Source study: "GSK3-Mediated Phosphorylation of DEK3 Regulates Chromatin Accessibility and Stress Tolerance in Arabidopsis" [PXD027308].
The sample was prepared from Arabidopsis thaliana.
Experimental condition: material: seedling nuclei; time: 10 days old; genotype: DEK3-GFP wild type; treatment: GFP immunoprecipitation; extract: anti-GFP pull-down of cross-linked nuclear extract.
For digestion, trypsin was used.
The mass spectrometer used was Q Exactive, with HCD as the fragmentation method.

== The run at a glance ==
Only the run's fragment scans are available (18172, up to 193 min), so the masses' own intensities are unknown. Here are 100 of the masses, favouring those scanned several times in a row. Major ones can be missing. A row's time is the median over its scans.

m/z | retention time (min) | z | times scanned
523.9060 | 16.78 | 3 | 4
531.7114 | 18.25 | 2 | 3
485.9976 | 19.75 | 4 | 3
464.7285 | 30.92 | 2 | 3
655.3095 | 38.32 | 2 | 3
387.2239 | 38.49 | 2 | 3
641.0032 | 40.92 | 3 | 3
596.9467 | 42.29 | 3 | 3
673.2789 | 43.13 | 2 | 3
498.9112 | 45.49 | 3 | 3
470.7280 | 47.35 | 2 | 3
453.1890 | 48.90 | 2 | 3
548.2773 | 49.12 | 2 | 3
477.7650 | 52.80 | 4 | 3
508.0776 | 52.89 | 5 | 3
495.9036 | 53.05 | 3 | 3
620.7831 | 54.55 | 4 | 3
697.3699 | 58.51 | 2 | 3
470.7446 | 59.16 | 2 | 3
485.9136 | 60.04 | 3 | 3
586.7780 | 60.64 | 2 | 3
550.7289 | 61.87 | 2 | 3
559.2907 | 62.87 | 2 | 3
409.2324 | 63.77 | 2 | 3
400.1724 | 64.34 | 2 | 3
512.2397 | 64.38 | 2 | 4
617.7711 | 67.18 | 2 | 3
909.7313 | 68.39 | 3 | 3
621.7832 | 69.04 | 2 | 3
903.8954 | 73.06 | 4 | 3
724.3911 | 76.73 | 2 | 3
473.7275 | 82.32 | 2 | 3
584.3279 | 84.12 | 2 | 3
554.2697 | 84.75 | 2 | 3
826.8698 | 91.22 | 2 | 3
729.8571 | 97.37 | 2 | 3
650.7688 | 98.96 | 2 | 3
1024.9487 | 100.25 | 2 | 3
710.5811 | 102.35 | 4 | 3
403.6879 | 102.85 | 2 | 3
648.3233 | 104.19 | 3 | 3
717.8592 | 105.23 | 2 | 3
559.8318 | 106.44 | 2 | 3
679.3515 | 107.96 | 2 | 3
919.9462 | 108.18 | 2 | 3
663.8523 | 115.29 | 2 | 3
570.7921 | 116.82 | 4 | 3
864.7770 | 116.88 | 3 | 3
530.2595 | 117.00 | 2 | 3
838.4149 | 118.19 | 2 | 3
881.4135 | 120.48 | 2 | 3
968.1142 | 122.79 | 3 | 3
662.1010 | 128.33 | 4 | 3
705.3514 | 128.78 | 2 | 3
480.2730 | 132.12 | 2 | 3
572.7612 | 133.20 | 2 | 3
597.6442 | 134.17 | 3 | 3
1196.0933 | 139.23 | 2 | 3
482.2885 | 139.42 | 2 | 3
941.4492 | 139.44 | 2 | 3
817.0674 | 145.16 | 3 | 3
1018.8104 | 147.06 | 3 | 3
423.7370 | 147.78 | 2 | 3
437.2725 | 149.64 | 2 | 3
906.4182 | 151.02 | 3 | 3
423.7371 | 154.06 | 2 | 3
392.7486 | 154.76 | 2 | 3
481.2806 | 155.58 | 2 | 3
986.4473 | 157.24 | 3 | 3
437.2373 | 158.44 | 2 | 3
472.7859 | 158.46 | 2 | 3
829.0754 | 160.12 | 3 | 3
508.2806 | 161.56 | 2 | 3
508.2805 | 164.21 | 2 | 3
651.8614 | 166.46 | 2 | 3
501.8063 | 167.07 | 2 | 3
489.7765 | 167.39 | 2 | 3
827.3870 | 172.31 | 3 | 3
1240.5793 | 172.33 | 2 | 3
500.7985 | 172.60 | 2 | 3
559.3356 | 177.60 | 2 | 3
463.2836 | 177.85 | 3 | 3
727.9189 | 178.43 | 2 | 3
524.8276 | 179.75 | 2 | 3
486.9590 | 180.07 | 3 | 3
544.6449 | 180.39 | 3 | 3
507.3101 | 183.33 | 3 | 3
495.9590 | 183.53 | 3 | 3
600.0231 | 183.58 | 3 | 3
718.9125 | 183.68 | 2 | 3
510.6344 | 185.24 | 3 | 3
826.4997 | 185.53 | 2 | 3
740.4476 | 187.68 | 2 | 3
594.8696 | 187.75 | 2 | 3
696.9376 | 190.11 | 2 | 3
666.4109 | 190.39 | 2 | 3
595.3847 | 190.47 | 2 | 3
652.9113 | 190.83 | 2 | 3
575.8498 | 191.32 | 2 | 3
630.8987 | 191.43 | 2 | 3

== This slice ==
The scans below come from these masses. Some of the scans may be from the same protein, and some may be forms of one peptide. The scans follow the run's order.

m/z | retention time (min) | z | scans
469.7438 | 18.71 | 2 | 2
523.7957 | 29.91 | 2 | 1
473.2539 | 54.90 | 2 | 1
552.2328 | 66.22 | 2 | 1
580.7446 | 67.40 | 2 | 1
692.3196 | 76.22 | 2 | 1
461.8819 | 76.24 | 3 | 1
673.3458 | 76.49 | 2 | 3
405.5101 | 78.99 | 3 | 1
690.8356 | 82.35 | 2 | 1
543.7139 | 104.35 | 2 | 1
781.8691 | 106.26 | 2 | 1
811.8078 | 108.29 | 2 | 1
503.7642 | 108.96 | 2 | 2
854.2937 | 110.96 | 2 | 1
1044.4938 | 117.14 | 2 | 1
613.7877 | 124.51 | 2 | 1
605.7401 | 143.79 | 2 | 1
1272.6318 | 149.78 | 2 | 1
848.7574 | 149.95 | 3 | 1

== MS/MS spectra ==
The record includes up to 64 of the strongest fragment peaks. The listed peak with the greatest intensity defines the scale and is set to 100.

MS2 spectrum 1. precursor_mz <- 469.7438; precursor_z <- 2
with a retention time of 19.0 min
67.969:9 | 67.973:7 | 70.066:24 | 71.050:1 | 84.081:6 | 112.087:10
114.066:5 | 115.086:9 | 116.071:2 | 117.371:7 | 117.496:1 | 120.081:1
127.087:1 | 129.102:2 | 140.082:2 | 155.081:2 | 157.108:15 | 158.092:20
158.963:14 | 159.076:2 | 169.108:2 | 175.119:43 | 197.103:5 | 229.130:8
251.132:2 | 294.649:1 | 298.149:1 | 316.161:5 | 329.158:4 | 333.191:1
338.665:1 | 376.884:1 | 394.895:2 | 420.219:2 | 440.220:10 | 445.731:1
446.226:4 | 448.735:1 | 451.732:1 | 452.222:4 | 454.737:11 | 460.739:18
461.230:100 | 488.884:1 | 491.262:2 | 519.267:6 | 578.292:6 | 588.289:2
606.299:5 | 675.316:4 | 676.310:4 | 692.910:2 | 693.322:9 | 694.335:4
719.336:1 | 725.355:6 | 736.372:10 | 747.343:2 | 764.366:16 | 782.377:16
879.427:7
Annotated peaks: y(1) +R at 175.119, y(3) +AS at 333.191, y(4) +S at 420.219, y(6) +AS at 578.292, y(7) +F at 725.355, y(8) +G at 782.377, b(5) at 519.267, b(6) +S at 606.299, b(8) +AS at 764.366, y(1)-H2O at 157.108, y(1)-NH3 at 158.092, y(3)-NH3 at 316.161, b(2)-NH3 at 197.103, b(5)-H2O^2 at 251.132, b(6)-H2O at 588.289, b(6)-H2O^2 at 294.649, b(8)-NH3 at 747.343, a(8) at 736.372, precursor-H2O^2 at 460.739, precursor-NH3^2 at 461.230, int(AS) at 159.076, imm R-NH3 at 112.087, imm F at 120.081
Candidate: RGFASSASR
ID confidence: good, 90%
Alternative assignments: RGFASSSAR (speculative, 10%)
From: Putative pentatricopeptide repeat-containing protein At3g16890, mitochondrial (PPR40, Q9LSQ2)

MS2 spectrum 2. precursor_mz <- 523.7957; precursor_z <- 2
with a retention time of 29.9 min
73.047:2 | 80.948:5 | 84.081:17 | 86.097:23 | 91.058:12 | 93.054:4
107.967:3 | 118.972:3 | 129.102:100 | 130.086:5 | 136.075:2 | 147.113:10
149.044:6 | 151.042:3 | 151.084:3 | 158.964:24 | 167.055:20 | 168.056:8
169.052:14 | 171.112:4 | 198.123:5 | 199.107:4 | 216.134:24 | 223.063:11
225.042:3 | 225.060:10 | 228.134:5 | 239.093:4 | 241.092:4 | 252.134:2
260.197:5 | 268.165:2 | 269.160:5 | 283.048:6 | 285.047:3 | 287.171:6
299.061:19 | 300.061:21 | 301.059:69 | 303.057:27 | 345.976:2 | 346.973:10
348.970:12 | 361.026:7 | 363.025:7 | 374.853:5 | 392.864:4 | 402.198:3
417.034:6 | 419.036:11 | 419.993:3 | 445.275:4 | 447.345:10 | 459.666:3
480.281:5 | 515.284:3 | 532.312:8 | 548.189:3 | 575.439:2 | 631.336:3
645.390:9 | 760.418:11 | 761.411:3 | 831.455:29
Annotated peaks: y(1) +K at 147.113, y(2) +L at 260.197, y(4) +GQ at 445.275, y(5) +S at 532.312, y(6) +L at 645.390, y(7) +D at 760.418, y(8) +A at 831.455, y(9)^2 +K at 480.281, b(2) +SK at 216.134, b(3) +A at 287.171, b(4) +D at 402.198, b(5) +L at 515.284, y(1)-H2O at 129.102, y(1)-NH3 at 130.086, b(2)-H2O at 198.123, b(2)-NH3 at 199.107, b(3)-H2O at 269.160, imm K-NH3 at 84.081, imm L/I at 86.097
Candidate: SKADLSGQLK
ID confidence: firm, 99%
From: Large ribosomal subunit protein uL29y (RPL35B, O80626)

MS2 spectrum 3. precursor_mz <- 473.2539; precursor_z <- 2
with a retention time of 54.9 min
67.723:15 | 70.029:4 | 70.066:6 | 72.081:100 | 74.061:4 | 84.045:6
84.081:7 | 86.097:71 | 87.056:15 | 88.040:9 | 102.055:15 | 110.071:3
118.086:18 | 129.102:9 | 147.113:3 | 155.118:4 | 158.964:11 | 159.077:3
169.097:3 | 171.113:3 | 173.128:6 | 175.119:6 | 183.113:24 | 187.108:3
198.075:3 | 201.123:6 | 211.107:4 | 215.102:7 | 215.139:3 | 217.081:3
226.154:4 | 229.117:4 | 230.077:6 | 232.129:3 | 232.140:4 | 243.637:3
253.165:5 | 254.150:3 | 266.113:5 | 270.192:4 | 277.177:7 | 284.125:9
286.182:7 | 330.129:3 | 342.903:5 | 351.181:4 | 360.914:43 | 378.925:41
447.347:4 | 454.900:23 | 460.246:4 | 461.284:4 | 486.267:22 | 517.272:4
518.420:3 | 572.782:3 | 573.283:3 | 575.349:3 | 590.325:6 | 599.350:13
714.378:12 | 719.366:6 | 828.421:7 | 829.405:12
Annotated peaks: y(1) +V at 118.086, y(2) +N at 232.129, b(2) +LR at 270.192, b(4) +SE at 486.267, b(4)^2 at 243.637, b(5) +I at 599.350, b(6) +D at 714.378, b(7) +N at 828.421, y(2)-NH3 at 215.102, y(3)-NH3 at 330.129, b(2)-NH3 at 253.165, int(ID-CO) at 201.123, int(SE) at 217.081, int(ID) at 229.117, int(DN) at 230.077, imm V at 72.081, imm E-H2O at 84.045, imm L/I at 86.097, imm N at 87.056, imm D at 88.040, imm E at 102.055
Candidate: LRSEIDNV
ID confidence: good, 95%

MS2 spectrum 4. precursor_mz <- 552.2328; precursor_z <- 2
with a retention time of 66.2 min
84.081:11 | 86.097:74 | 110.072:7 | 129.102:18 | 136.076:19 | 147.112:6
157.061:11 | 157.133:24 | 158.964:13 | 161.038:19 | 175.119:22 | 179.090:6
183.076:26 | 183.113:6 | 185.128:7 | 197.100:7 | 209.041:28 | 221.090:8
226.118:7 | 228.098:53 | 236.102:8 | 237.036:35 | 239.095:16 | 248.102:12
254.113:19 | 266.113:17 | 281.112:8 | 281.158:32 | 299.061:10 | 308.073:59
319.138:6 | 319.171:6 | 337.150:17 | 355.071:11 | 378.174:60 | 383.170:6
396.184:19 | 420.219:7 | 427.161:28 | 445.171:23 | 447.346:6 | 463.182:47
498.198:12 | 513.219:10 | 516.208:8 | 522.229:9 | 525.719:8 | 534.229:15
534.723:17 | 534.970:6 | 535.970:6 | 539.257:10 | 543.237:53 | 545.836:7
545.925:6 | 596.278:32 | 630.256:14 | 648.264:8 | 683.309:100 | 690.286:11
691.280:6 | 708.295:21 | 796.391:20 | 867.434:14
Annotated peaks: y(1) +R at 175.119, y(3) +GS at 319.171, y(5) +GY at 539.257, y(6) +G at 596.278, y(7) +S at 683.309, y(8) +I at 796.391, y(9) +A at 867.434, b(2) +SC[+45.9877] at 237.036, b(3) +A at 308.073, y(5)-NH3 at 522.229, a(2) at 209.041, imm L/I at 86.097, imm Y at 136.076
Candidate: SC[+45.9877]AISGGYGSR
ID confidence: good, 90%

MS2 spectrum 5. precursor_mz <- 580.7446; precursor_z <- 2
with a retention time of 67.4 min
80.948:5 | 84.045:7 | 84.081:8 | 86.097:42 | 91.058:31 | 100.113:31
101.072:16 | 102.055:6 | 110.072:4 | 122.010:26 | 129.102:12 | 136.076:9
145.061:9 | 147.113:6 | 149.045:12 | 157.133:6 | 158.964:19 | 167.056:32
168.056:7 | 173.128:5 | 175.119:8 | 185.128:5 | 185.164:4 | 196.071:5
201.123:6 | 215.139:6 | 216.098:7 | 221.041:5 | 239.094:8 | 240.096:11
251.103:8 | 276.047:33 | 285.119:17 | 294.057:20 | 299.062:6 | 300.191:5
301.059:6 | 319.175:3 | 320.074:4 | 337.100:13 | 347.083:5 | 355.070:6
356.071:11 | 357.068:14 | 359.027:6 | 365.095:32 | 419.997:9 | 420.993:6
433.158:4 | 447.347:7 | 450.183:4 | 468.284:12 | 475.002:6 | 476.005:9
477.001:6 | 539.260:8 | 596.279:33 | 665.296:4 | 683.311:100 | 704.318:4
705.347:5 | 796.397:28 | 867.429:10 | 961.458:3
Relative to scan 4, this peptide measures about 57.02 Da heavier. Shared peaks include scan 4's y(1), y(3), y(5), y(6), y(7), y(8) and y(9). Shifted by that mass: that scan's b(2) to 294.057 (b(3) here), b(3) to 365.095 (b(4) here).
Annotated peaks: y(1) +R at 175.119, y(3) +GS at 319.175, y(5) +GY at 539.260, y(6) +G at 596.279, y(7) +S at 683.311, y(8) +I at 796.397, y(9) +A at 867.429, b(2) +GS at 145.061, b(3) +C[+45.9877] at 294.057, b(4) +A at 365.095, y(7)-H2O at 665.296, b(3)-H2O at 276.047, b(4)-H2O at 347.083, a(4) at 337.100, int(AI-CO) at 157.133, int(IS-CO) at 173.128, int(AI) at 185.128, int(IS) at 201.123, int(C[+45.9877]A) at 221.041, imm L/I at 86.097, imm Y at 136.076
Candidate: GSC[+45.9877]AISGGYGSR
ID confidence: good, 90%

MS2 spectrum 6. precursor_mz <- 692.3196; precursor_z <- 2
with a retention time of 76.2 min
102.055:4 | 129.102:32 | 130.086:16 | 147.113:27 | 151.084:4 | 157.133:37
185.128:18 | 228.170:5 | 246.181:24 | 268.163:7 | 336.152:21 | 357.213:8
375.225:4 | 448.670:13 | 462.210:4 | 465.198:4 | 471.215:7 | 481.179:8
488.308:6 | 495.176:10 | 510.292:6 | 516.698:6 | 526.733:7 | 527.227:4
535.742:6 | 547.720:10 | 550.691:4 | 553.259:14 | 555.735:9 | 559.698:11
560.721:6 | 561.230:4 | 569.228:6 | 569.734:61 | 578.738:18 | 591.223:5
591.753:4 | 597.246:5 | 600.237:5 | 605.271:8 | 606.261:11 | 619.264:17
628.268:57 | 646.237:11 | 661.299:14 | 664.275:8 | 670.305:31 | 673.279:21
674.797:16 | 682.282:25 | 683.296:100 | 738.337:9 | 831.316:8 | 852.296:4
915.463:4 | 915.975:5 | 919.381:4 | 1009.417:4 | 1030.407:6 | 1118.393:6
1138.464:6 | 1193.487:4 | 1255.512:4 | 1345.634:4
Annotated peaks: y(1) +K at 147.113, y(2) +V at 246.181, y(3) +E at 375.225, y(4) +L at 488.308, y(9)^2 at 535.742, b(2) +AL at 185.128, b(9) at 1009.417, b(10) +E at 1138.464, y(1)-H2O at 129.102, y(1)-NH3 at 130.086, y(2)-H2O at 228.170, y(3)-H2O at 357.213, y(9)-H2O^2 at 526.733, y(9)-NH3^2 at 527.227, y(10)-NH3^2 at 591.753, a(2) at 157.133, imm E at 102.055
Candidate: ALEEANTELEVK + a calcium ion in place of two protons (+37.947 Da) (site open)
ID confidence: good, 90%

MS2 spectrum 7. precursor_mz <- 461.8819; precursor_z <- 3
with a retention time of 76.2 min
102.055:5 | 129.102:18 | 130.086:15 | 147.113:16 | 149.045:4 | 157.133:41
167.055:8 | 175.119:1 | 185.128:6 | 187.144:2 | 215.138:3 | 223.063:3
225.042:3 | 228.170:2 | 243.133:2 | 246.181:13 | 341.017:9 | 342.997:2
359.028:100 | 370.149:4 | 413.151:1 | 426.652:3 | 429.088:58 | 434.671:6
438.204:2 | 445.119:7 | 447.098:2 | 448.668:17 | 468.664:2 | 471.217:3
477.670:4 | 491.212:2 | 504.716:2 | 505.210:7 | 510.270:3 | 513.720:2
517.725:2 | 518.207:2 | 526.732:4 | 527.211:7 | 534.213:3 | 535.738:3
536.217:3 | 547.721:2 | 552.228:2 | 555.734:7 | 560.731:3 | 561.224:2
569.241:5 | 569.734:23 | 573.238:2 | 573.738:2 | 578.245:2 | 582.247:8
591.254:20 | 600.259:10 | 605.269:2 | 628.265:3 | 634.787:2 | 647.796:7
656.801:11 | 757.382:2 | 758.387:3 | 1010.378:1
Annotated peaks: y(1) +K at 147.113, y(2) +V at 246.181, y(9)^2 at 535.738, y(10)^2 +E at 600.259, y(11)^2 +L at 656.801, y(11)^3 at 438.204, b(2) +AL at 185.128, y(1)-H2O at 129.102, y(1)-NH3 at 130.086, y(2)-H2O at 228.170, y(9)-H2O^2 at 526.732, y(10)-H2O^2 at 591.254, y(11)-H2O^2 at 647.796, a(2) at 157.133, imm E at 102.055
Candidate: ALEEANTELEVK and a calcium ion in place of two protons (+37.947 Da), position not fixed by the fragments
ID confidence: tentative, 40%

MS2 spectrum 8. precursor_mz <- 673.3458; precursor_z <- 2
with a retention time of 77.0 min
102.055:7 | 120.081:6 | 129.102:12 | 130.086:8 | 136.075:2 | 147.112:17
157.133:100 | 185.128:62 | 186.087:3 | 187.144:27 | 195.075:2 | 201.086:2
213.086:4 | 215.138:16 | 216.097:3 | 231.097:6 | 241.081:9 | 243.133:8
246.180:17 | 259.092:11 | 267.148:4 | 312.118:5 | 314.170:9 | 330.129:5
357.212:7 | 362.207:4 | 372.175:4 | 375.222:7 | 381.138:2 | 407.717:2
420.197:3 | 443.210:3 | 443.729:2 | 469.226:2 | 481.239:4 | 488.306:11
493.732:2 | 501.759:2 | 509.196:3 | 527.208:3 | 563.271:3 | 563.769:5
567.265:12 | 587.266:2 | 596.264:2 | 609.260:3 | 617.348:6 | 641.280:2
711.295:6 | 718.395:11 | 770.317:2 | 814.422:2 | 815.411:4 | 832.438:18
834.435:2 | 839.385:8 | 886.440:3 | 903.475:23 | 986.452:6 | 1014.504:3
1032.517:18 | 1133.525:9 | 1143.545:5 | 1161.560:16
Compared with scan 6, the neutral mass is about 37.95 Da lighter. The peaks in common include scan 6's b(2), y(1), y(2), y(3) and y(4).
Annotated peaks: y(1) +K at 147.112, y(2) +V at 246.180, y(3) +E at 375.222, y(4) +L at 488.306, y(5) +E at 617.348, y(6) +T at 718.395, y(7) +N at 832.438, y(8) +A at 903.475, y(9) +E at 1032.517, y(10) +E at 1161.560, b(2) +AL at 185.128, b(3) +E at 314.170, b(4) +E at 443.210, y(1)-H2O at 129.102, y(1)-NH3 at 130.086, y(3)-H2O at 357.212, y(7)-H2O at 814.422, y(7)-NH3 at 815.411, y(7)-H2O^2 at 407.717, y(8)-NH3 at 886.440, y(8)-NH3^2 at 443.729, y(9)-H2O at 1014.504, y(10)-H2O at 1143.545, a(2) at 157.133, int(AN) at 186.087, int(EA) at 201.086, int(TE-H2O) at 213.086, int(LE-CO) at 215.138, int(NT) at 216.097, int(TE) at 231.097, int(EE-H2O) at 241.081, int(LE) at 243.133, int(EE) at 259.092, int(EEA-H2O) at 312.118, int(EEA) at 330.129, int(LEE) at 372.175, imm E at 102.055
Candidate: ALEEANTELEVK
ID confidence: firm, 99%

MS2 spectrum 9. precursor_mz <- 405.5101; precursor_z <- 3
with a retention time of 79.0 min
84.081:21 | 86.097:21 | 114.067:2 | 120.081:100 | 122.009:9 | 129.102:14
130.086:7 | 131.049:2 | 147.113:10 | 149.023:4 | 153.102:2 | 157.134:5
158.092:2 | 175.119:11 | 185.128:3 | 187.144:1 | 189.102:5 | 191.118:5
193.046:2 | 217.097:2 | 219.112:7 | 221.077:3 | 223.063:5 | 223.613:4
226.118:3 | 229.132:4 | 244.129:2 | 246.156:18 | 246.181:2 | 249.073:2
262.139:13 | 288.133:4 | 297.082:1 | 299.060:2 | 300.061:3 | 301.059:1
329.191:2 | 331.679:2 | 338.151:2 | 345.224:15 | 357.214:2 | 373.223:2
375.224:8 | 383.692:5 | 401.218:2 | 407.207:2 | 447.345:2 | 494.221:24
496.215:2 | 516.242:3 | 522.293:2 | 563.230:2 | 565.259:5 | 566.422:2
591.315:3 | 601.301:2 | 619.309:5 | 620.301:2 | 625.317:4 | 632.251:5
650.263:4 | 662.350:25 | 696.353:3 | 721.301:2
Annotated peaks: y(1) +R at 175.119, y(2) +A at 246.156, y(3) +V at 345.224, y(4) +C[+45.9877] at 494.221, y(5) +A at 565.259, b(3) +KID at 357.214, b(5) +C[+45.9877]G at 563.230, b(6) +S at 650.263, b(7) +A at 721.301, y(1)-NH3 at 158.092, y(2)-NH3 at 229.132, b(6)-H2O at 632.251, imm K-NH3 at 84.081, imm L/I at 86.097
Candidate: KIDC[+45.9877]GSAC[+45.9877]VAR
ID confidence: good, 90%
From: Gibberellin-regulated protein 1 (GASA1, P46689)

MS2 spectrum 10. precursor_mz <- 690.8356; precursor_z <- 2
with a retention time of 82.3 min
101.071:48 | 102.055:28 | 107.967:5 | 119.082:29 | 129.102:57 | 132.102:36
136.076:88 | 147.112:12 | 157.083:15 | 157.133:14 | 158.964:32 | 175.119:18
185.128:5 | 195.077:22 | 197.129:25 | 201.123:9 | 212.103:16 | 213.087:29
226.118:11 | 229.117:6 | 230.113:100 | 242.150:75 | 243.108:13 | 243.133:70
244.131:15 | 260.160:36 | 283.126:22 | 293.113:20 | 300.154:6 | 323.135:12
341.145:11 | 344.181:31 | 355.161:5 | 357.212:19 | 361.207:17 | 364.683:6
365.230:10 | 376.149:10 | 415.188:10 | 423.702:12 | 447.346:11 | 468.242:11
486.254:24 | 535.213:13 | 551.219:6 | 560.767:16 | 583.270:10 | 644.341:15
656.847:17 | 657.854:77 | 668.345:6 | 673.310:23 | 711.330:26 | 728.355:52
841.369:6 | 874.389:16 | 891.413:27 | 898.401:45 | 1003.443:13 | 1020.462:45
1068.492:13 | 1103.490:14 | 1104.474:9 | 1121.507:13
Annotated peaks: y(1) +I at 132.102, y(2) +Q at 260.160, y(3) +T at 361.207, b(2) +KD at 244.131, b(3) +I at 357.212, b(4) +E at 486.254, b(6) +NQ at 728.355, b(6)^2 at 364.683, b(7) +Y at 891.413, b(8) +E at 1020.462, b(9) +T at 1121.507, y(2)-H2O at 242.150, y(2)-NH3 at 243.133, y(3)-NH3 at 344.181, b(2)-H2O at 226.118, b(4)-H2O at 468.242, b(5)-NH3 at 583.270, b(6)-NH3 at 711.330, b(7)-NH3 at 874.389, b(8)-NH3 at 1003.443, b(9)-H2O at 1103.490, b(9)-NH3 at 1104.474, int(ENQY) at 535.213, imm Q at 101.071, imm E at 102.055, imm Y at 136.076
Candidate: KDIENQYETQI
ID confidence: firm, 99%

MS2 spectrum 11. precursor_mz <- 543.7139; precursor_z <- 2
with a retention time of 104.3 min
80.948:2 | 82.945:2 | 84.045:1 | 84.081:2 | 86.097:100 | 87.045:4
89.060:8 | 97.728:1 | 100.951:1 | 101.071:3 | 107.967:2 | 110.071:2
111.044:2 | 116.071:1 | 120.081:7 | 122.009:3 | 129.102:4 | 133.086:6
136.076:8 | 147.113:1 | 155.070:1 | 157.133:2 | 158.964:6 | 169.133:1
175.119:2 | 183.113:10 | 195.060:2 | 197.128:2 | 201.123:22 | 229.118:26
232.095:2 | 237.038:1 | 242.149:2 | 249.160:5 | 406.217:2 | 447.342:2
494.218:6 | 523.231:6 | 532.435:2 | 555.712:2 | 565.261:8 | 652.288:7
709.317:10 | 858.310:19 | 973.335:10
Against scan 9, this peptide measures about 128.10 Da lighter. The peaks in common include that scan's y(1), y(4) and y(5). Moved by the same mass: scan 9's b(3) to 229.118 (b(2) here).
Annotated peaks: y(1) +R at 175.119, y(4) +C[+45.9877]VA at 494.218, y(5) +A at 565.261, y(6) +S at 652.288, y(7) +G at 709.317, y(8) +C[+45.9877] at 858.310, y(9) +D at 973.335, b(2) +ID at 229.118, a(2) at 201.123, imm L/I at 86.097
Candidate: IDC[+45.9877]GSAC[+45.9877]VAR
ID confidence: good, 90%
From: Gibberellin-regulated protein 1 (GASA1, P46689)

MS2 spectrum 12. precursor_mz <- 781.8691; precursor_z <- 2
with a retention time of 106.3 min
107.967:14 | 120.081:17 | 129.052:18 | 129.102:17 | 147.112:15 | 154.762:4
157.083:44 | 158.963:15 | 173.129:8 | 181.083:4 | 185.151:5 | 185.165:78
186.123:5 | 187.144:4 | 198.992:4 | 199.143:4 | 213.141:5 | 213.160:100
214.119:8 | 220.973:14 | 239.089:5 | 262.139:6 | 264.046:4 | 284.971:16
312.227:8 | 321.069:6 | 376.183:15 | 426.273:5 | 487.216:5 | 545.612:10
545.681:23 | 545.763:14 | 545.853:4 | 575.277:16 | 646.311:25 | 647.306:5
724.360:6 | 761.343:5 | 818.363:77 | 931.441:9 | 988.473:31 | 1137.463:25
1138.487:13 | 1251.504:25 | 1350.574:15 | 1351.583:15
Annotated peaks: y(1) +K at 147.112, y(2) +D at 262.139, y(3) +N at 376.183, y(6) +AAQ at 646.311, y(7) +D at 761.343, y(8) +G at 818.363, y(9) +I at 931.441, y(11) +C[+45.9877]G at 1137.463, y(12) +N at 1251.504, y(13) +V at 1350.574, b(2) +IV at 213.160, b(3) +V at 312.227, b(4) +N at 426.273, b(5) +C[+45.9877] at 575.277, b(10) at 988.473, y(1)-H2O at 129.102, y(4)-NH3 at 487.216, a(2) at 185.165, int(VN-CO) at 186.123, int(VV) at 199.143, int(VN) at 214.119, int(NC[+45.9877]) at 264.046, int(NC[+45.9877]G) at 321.069, y(13) M+1 at 1351.583
Candidate: IVVNC[+45.9877]GIGDAAQNDK
ID confidence: good, 90%
From: Large ribosomal subunit protein uL5c (RPL5, O04603)

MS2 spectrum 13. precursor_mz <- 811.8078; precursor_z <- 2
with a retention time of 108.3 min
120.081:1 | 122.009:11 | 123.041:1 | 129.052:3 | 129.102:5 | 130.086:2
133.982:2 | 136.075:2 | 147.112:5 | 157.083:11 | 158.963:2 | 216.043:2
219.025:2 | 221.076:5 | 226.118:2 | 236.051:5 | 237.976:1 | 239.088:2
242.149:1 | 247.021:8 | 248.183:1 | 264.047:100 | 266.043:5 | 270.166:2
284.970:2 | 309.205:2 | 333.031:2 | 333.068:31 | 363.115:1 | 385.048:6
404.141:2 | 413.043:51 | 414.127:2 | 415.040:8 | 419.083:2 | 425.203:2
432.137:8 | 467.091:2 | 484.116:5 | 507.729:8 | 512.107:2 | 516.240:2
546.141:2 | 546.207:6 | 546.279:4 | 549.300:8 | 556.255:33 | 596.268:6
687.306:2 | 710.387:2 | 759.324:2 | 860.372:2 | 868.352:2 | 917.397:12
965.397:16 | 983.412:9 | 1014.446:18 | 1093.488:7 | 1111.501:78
Annotated peaks: y(1) +K at 147.112, y(3) +YD at 425.203, y(5) +GN at 596.268, y(6) +Y at 759.324, y(7) +T at 860.372, y(8) +G at 917.397, y(9) +P at 1014.446, y(9)^2 at 507.729, y(10) +P at 1111.501, y(10)^2 at 556.255, b(2) +C[+45.9877]N at 264.047, b(3) +C[+45.9877] at 413.043, b(4) +V at 512.107, y(1)-H2O at 129.102, y(1)-NH3 at 130.086, y(10)-H2O at 1093.488, b(2)-NH3 at 247.021, a(1) at 122.009, a(2) at 236.051, a(3) at 385.048, a(4) at 484.116, int(NC[+45.9877]V) at 363.115, int(PPGTY) at 516.240, imm Y at 136.075
Candidate: C[+45.9877]NC[+45.9877]VPPGTYGNYDK
ID confidence: good, 90%
From: Gibberellin-regulated protein 1 (GASA1, P46689)

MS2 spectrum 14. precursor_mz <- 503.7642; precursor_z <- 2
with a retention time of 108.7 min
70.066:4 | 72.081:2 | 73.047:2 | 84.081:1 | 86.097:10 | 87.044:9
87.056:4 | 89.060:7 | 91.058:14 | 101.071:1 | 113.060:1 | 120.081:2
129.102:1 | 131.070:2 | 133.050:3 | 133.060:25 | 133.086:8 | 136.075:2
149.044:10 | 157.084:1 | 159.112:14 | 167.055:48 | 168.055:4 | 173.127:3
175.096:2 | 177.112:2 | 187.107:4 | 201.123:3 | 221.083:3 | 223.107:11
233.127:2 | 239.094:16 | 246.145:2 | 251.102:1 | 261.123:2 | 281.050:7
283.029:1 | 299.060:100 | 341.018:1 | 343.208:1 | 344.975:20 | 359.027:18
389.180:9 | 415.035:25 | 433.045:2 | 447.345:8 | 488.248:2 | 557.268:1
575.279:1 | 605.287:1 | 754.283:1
Annotated peaks: -
Candidate: no peptide assigned

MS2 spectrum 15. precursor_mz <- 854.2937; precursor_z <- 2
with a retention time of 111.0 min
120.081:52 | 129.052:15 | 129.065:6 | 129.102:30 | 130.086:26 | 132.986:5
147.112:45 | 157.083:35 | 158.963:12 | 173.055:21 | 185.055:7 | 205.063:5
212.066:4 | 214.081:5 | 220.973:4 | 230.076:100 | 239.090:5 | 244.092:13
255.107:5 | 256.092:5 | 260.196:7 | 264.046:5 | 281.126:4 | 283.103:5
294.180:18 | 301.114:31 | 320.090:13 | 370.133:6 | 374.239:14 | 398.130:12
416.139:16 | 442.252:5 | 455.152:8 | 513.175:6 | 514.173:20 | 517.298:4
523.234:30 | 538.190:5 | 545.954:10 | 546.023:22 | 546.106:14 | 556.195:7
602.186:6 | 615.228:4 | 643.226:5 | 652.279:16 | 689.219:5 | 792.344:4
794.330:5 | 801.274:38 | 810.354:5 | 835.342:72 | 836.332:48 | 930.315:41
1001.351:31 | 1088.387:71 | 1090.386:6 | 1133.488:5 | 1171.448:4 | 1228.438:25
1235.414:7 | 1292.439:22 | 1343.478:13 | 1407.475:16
Annotated peaks: y(1) +K at 147.112, y(2) +I at 260.196, y(3) +N at 374.239, y(4) +C[+45.9877] at 523.234, y(5) +E at 652.279, y(6) +C[+45.9877] at 801.274, y(7) +E at 930.315, y(8) +A at 1001.351, y(9) +S at 1088.387, y(10) +M[+15.9949] at 1235.414, y(11) +G at 1292.439, y(12) +D at 1407.475, b(2) +DG at 173.055, b(3) +G at 230.076, b(4) +A at 301.114, b(5) +D at 416.139, y(1)-H2O at 129.102, y(1)-NH3 at 130.086, y(11)-CH4SO at 1228.438, y(12)-CH4SO at 1343.478, b(3)-H2O at 212.066, b(4)-H2O at 283.103, b(5)-H2O at 398.130, b(6)-H2O at 455.152, b(7)-CH4SO at 556.195, b(7)-H2O at 602.186, b(8)-CH4SO at 643.226, b(8)-H2O at 689.219, int(GA) at 129.065, int(GM[+15.9949]) at 205.063, int(GAD) at 244.092, int(C[+45.9877]N) at 264.046, int(DGM[+15.9949]) at 320.090
Candidate: DGGADGM[+15.9949]SAEC[+45.9877]EC[+45.9877]NIK
ID confidence: good, 90%

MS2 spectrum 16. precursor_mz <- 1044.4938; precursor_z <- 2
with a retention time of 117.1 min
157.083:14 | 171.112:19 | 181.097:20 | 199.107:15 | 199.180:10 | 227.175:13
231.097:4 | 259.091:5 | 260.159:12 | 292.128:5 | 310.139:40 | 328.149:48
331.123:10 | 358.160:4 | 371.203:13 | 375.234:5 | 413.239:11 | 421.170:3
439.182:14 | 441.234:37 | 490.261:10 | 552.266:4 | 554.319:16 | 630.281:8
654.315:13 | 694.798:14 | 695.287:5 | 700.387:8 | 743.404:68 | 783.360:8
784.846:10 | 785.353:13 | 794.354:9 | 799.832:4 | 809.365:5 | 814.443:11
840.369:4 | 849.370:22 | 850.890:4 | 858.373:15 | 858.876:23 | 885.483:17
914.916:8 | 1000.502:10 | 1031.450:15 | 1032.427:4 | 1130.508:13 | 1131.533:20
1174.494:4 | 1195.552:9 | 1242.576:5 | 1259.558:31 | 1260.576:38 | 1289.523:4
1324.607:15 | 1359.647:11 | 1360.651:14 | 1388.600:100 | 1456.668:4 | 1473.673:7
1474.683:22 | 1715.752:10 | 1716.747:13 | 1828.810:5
Annotated peaks: -
Candidate: none found

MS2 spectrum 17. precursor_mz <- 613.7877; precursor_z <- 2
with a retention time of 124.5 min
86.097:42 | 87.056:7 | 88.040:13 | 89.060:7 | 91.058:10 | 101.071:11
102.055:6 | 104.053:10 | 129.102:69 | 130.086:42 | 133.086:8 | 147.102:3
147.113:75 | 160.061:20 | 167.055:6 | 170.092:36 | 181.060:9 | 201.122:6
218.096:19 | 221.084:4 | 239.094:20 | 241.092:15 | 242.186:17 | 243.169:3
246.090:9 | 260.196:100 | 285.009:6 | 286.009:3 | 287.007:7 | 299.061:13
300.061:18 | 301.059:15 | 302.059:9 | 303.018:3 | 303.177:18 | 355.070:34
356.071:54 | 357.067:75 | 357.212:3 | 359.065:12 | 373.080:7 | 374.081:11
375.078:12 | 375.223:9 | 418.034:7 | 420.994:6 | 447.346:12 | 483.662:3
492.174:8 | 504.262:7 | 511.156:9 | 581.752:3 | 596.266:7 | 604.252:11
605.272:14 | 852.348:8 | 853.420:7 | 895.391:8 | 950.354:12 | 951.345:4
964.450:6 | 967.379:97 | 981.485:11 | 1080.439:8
Annotated peaks: y(1) +K at 147.113, y(2) +L at 260.196, y(3) +D at 375.223, y(4) +E at 504.262, y(7) +D[+21.9819]LV at 853.420, y(8) +Q at 981.485, b(2) +NM at 246.090, b(4) +QD[+21.9819] at 511.156, b(7) +LVE at 852.348, b(8) +D at 967.379, y(1)-H2O at 129.102, y(1)-NH3 at 130.086, y(2)-H2O at 242.186, y(2)-NH3 at 243.169, y(3)-H2O at 357.212, y(8)-NH3 at 964.450, b(8)-NH3 at 950.354, a(1) at 87.056, a(2) at 218.096, precursor-NH3^2 at 605.272, imm L/I at 86.097, imm D at 88.040, imm Q at 101.071, imm E at 102.055, imm M at 104.053
Candidate: NMQDLVEDLK + a sodium ion in place of a proton (+21.982 Da) (site open)
ID confidence: good, 90%

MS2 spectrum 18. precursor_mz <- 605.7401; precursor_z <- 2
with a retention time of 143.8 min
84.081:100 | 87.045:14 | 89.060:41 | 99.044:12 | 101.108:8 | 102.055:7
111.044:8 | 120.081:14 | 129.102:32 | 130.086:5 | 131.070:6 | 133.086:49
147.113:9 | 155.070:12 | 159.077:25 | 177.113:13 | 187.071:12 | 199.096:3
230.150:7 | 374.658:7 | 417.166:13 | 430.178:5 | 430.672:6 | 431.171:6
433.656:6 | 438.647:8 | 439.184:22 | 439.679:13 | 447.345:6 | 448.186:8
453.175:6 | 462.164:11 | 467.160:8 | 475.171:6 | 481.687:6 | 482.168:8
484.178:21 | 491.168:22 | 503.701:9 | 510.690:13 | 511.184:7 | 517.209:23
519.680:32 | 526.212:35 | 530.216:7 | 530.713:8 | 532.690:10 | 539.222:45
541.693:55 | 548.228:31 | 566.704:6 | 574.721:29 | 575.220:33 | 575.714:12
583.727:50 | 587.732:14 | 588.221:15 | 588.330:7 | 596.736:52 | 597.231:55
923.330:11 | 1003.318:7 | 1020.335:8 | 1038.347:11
Annotated peaks: y(1) +K at 147.113, y(6)^2 at 448.186, y(8)^2 +AE at 548.228, b(2) +DA at 187.071, y(1)-H2O at 129.102, y(1)-NH3 at 130.086, y(2)-H2O at 230.150, y(6)-H2O^2 at 439.184, y(6)-NH3^2 at 439.679, y(7)-H2O^2 at 503.701, y(8)-H2O^2 at 539.222, a(2) at 159.077, precursor-H2O^2 at 596.736, precursor-NH3^2 at 597.231, imm K-NH3 at 84.081, imm K at 101.108, imm E at 102.055, imm F at 120.081
Candidate: DAEEWFFTK with a calcium ion in place of two protons (+37.947 Da) (unlocalised)
ID confidence: good, 90%

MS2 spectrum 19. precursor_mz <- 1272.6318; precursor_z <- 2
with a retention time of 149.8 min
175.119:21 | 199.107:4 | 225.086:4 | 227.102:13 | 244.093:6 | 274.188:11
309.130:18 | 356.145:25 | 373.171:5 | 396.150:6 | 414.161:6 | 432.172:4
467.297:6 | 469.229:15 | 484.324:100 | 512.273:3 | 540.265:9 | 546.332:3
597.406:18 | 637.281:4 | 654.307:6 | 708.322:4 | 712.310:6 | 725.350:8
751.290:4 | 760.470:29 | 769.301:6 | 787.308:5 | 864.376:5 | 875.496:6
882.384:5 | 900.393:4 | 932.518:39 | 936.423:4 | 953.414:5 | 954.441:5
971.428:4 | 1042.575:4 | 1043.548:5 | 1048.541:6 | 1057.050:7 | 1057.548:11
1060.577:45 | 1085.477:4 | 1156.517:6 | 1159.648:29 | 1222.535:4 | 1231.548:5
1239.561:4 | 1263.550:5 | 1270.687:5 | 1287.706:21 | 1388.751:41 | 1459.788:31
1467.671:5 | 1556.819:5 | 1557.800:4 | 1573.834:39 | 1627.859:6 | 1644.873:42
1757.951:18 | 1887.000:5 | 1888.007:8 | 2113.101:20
Annotated peaks: y(1) +R at 175.119, y(2) +V at 274.188, y(4) +PI at 484.324, y(5) +L at 597.406, y(6) +Y at 760.470, y(7) +D at 875.496, y(8) +G at 932.518, y(9) +Q at 1060.577, y(10) +V at 1159.648, y(11) +Q at 1287.706, y(12) +T at 1388.751, y(13) +A at 1459.788, y(14) +N at 1573.834, y(15) +A at 1644.873, y(16) +L at 1757.951, y(17) +E at 1887.000, y(19) +PE at 2113.101, y(19)^2 at 1057.050, b(3) +AGD at 244.093, b(5) +ST at 432.172, b(8) +PEE at 787.308, b(9) +L at 900.393, b(10) +A at 971.428, b(11) +N at 1085.477, b(12) +A at 1156.517, y(4)-NH3 at 467.297, y(9)-H2O at 1042.575, y(9)-NH3 at 1043.548, y(11)-NH3 at 1270.687, y(19)-NH3^2 at 1048.541, b(5)-H2O at 414.161, b(8)-H2O at 769.301, b(9)-H2O at 882.384, b(10)-H2O at 953.414, b(15)-NH3 at 1467.671, int(TP) at 199.107, int(PE) at 227.102, int(PEE) at 356.145, int(PEEL) at 469.229, int(PEELA) at 540.265, int(PEELAN) at 654.307, y(19)^2 M+1 at 1057.548, y(17) M+1 at 1888.007
Candidate: AGDSTPEELANATQVQGDYLPIVR
ID confidence: firm, 99%
From: Large ribosomal subunit protein eL13z (RPL13B, P41127)

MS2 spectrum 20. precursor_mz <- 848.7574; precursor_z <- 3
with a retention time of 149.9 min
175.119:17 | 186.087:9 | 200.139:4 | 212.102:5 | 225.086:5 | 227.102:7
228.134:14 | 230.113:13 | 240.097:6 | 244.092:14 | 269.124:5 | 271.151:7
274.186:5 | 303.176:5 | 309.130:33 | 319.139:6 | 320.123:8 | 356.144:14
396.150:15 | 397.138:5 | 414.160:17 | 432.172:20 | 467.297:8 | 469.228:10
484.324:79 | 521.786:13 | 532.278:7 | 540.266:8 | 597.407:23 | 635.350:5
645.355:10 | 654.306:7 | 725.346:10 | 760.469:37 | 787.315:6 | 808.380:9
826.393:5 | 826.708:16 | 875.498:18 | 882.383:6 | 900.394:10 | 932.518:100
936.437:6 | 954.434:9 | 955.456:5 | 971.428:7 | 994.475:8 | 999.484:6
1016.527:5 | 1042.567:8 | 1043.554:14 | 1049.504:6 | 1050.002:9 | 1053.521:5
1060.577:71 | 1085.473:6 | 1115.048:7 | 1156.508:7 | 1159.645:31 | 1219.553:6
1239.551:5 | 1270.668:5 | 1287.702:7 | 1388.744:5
The same neutral mass as scan 19, in a different charge state and at about the same time. The peaks in common include that scan's y(5), y(6), y(7), y(8), y(9), y(10), y(11) and y(12).
Annotated peaks: y(1) +R at 175.119, y(2) +V at 274.186, y(4) +PI at 484.324, y(5) +L at 597.407, y(6) +Y at 760.469, y(7) +D at 875.498, y(8) +G at 932.518, y(9) +Q at 1060.577, y(10) +V at 1159.645, y(11) +Q at 1287.702, y(12) +T at 1388.744, b(3) +AGD at 244.092, b(5) +ST at 432.172, b(8) +PEE at 787.315, b(9) +L at 900.394, b(10) +A at 971.428, b(11) +N at 1085.473, b(12) +A at 1156.508, y(4)-NH3 at 467.297, y(9)-H2O at 1042.567, y(9)-NH3 at 1043.554, y(9)-H2O^2 at 521.786, y(11)-NH3 at 1270.668, y(11)-H2O^2 at 635.350, b(5)-H2O at 414.160, b(9)-H2O at 882.383, b(13)-H2O at 1239.551, int(AN) at 186.087, int(QV-CO) at 200.139, int(TQ-H2O) at 212.102, int(PE) at 227.102, int(QV) at 228.134, int(TQ) at 230.113, int(PEE) at 356.144, int(PEEL) at 469.228, int(PEELA) at 540.266, int(PEELAN) at 654.306
Candidate: AGDSTPEELANATQVQGDYLPIVR
ID confidence: firm, 99%
From: Large ribosomal subunit protein eL13z (RPL13B, P41127)

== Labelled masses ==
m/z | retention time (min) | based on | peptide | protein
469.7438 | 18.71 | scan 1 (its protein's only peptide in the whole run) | RGFASSASR | PPR40 (rests on one peptide)
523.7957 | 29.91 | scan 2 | SKADLSGQLK | RPL35B
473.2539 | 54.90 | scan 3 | LRSEIDNV | -
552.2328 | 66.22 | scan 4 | SC[+45.9877]AISGGYGSR | -
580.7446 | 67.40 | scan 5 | GSC[+45.9877]AISGGYGSR | -
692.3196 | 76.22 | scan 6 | ALEEANTELEVK with a calcium ion in place of two protons (+37.947 Da) (unlocalised) | -
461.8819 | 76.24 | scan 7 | ALEEANTELEVK with a calcium ion in place of two protons (+37.947 Da) (unlocalised) (only a guess) | -
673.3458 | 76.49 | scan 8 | ALEEANTELEVK | -
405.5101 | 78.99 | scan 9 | KIDC[+45.9877]GSAC[+45.9877]VAR | GASA1
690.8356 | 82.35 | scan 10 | KDIENQYETQI | -
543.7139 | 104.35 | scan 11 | IDC[+45.9877]GSAC[+45.9877]VAR | GASA1
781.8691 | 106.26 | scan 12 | IVVNC[+45.9877]GIGDAAQNDK | RPL5
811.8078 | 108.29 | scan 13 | C[+45.9877]NC[+45.9877]VPPGTYGNYDK | GASA1
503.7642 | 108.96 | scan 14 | unassigned | -
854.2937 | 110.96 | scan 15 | DGGADGM[+15.9949]SAEC[+45.9877]EC[+45.9877]NIK | -
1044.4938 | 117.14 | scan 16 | unassigned | -
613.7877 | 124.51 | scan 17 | NMQDLVEDLK plus a sodium ion in place of a proton (+21.982 Da), site not determined | -
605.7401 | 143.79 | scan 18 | DAEEWFFTK with a calcium ion in place of two protons (+37.947 Da); the site is not settled | -
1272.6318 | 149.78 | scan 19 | AGDSTPEELANATQVQGDYLPIVR | RPL13B
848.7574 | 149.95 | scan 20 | AGDSTPEELANATQVQGDYLPIVR | RPL13B

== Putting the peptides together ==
- Scans 9, 11 and 13: 3 peptides of Gibberellin-regulated protein 1 (GASA1, P46689). These scans cover residues 37-47 and 68-81 of its 98 residues.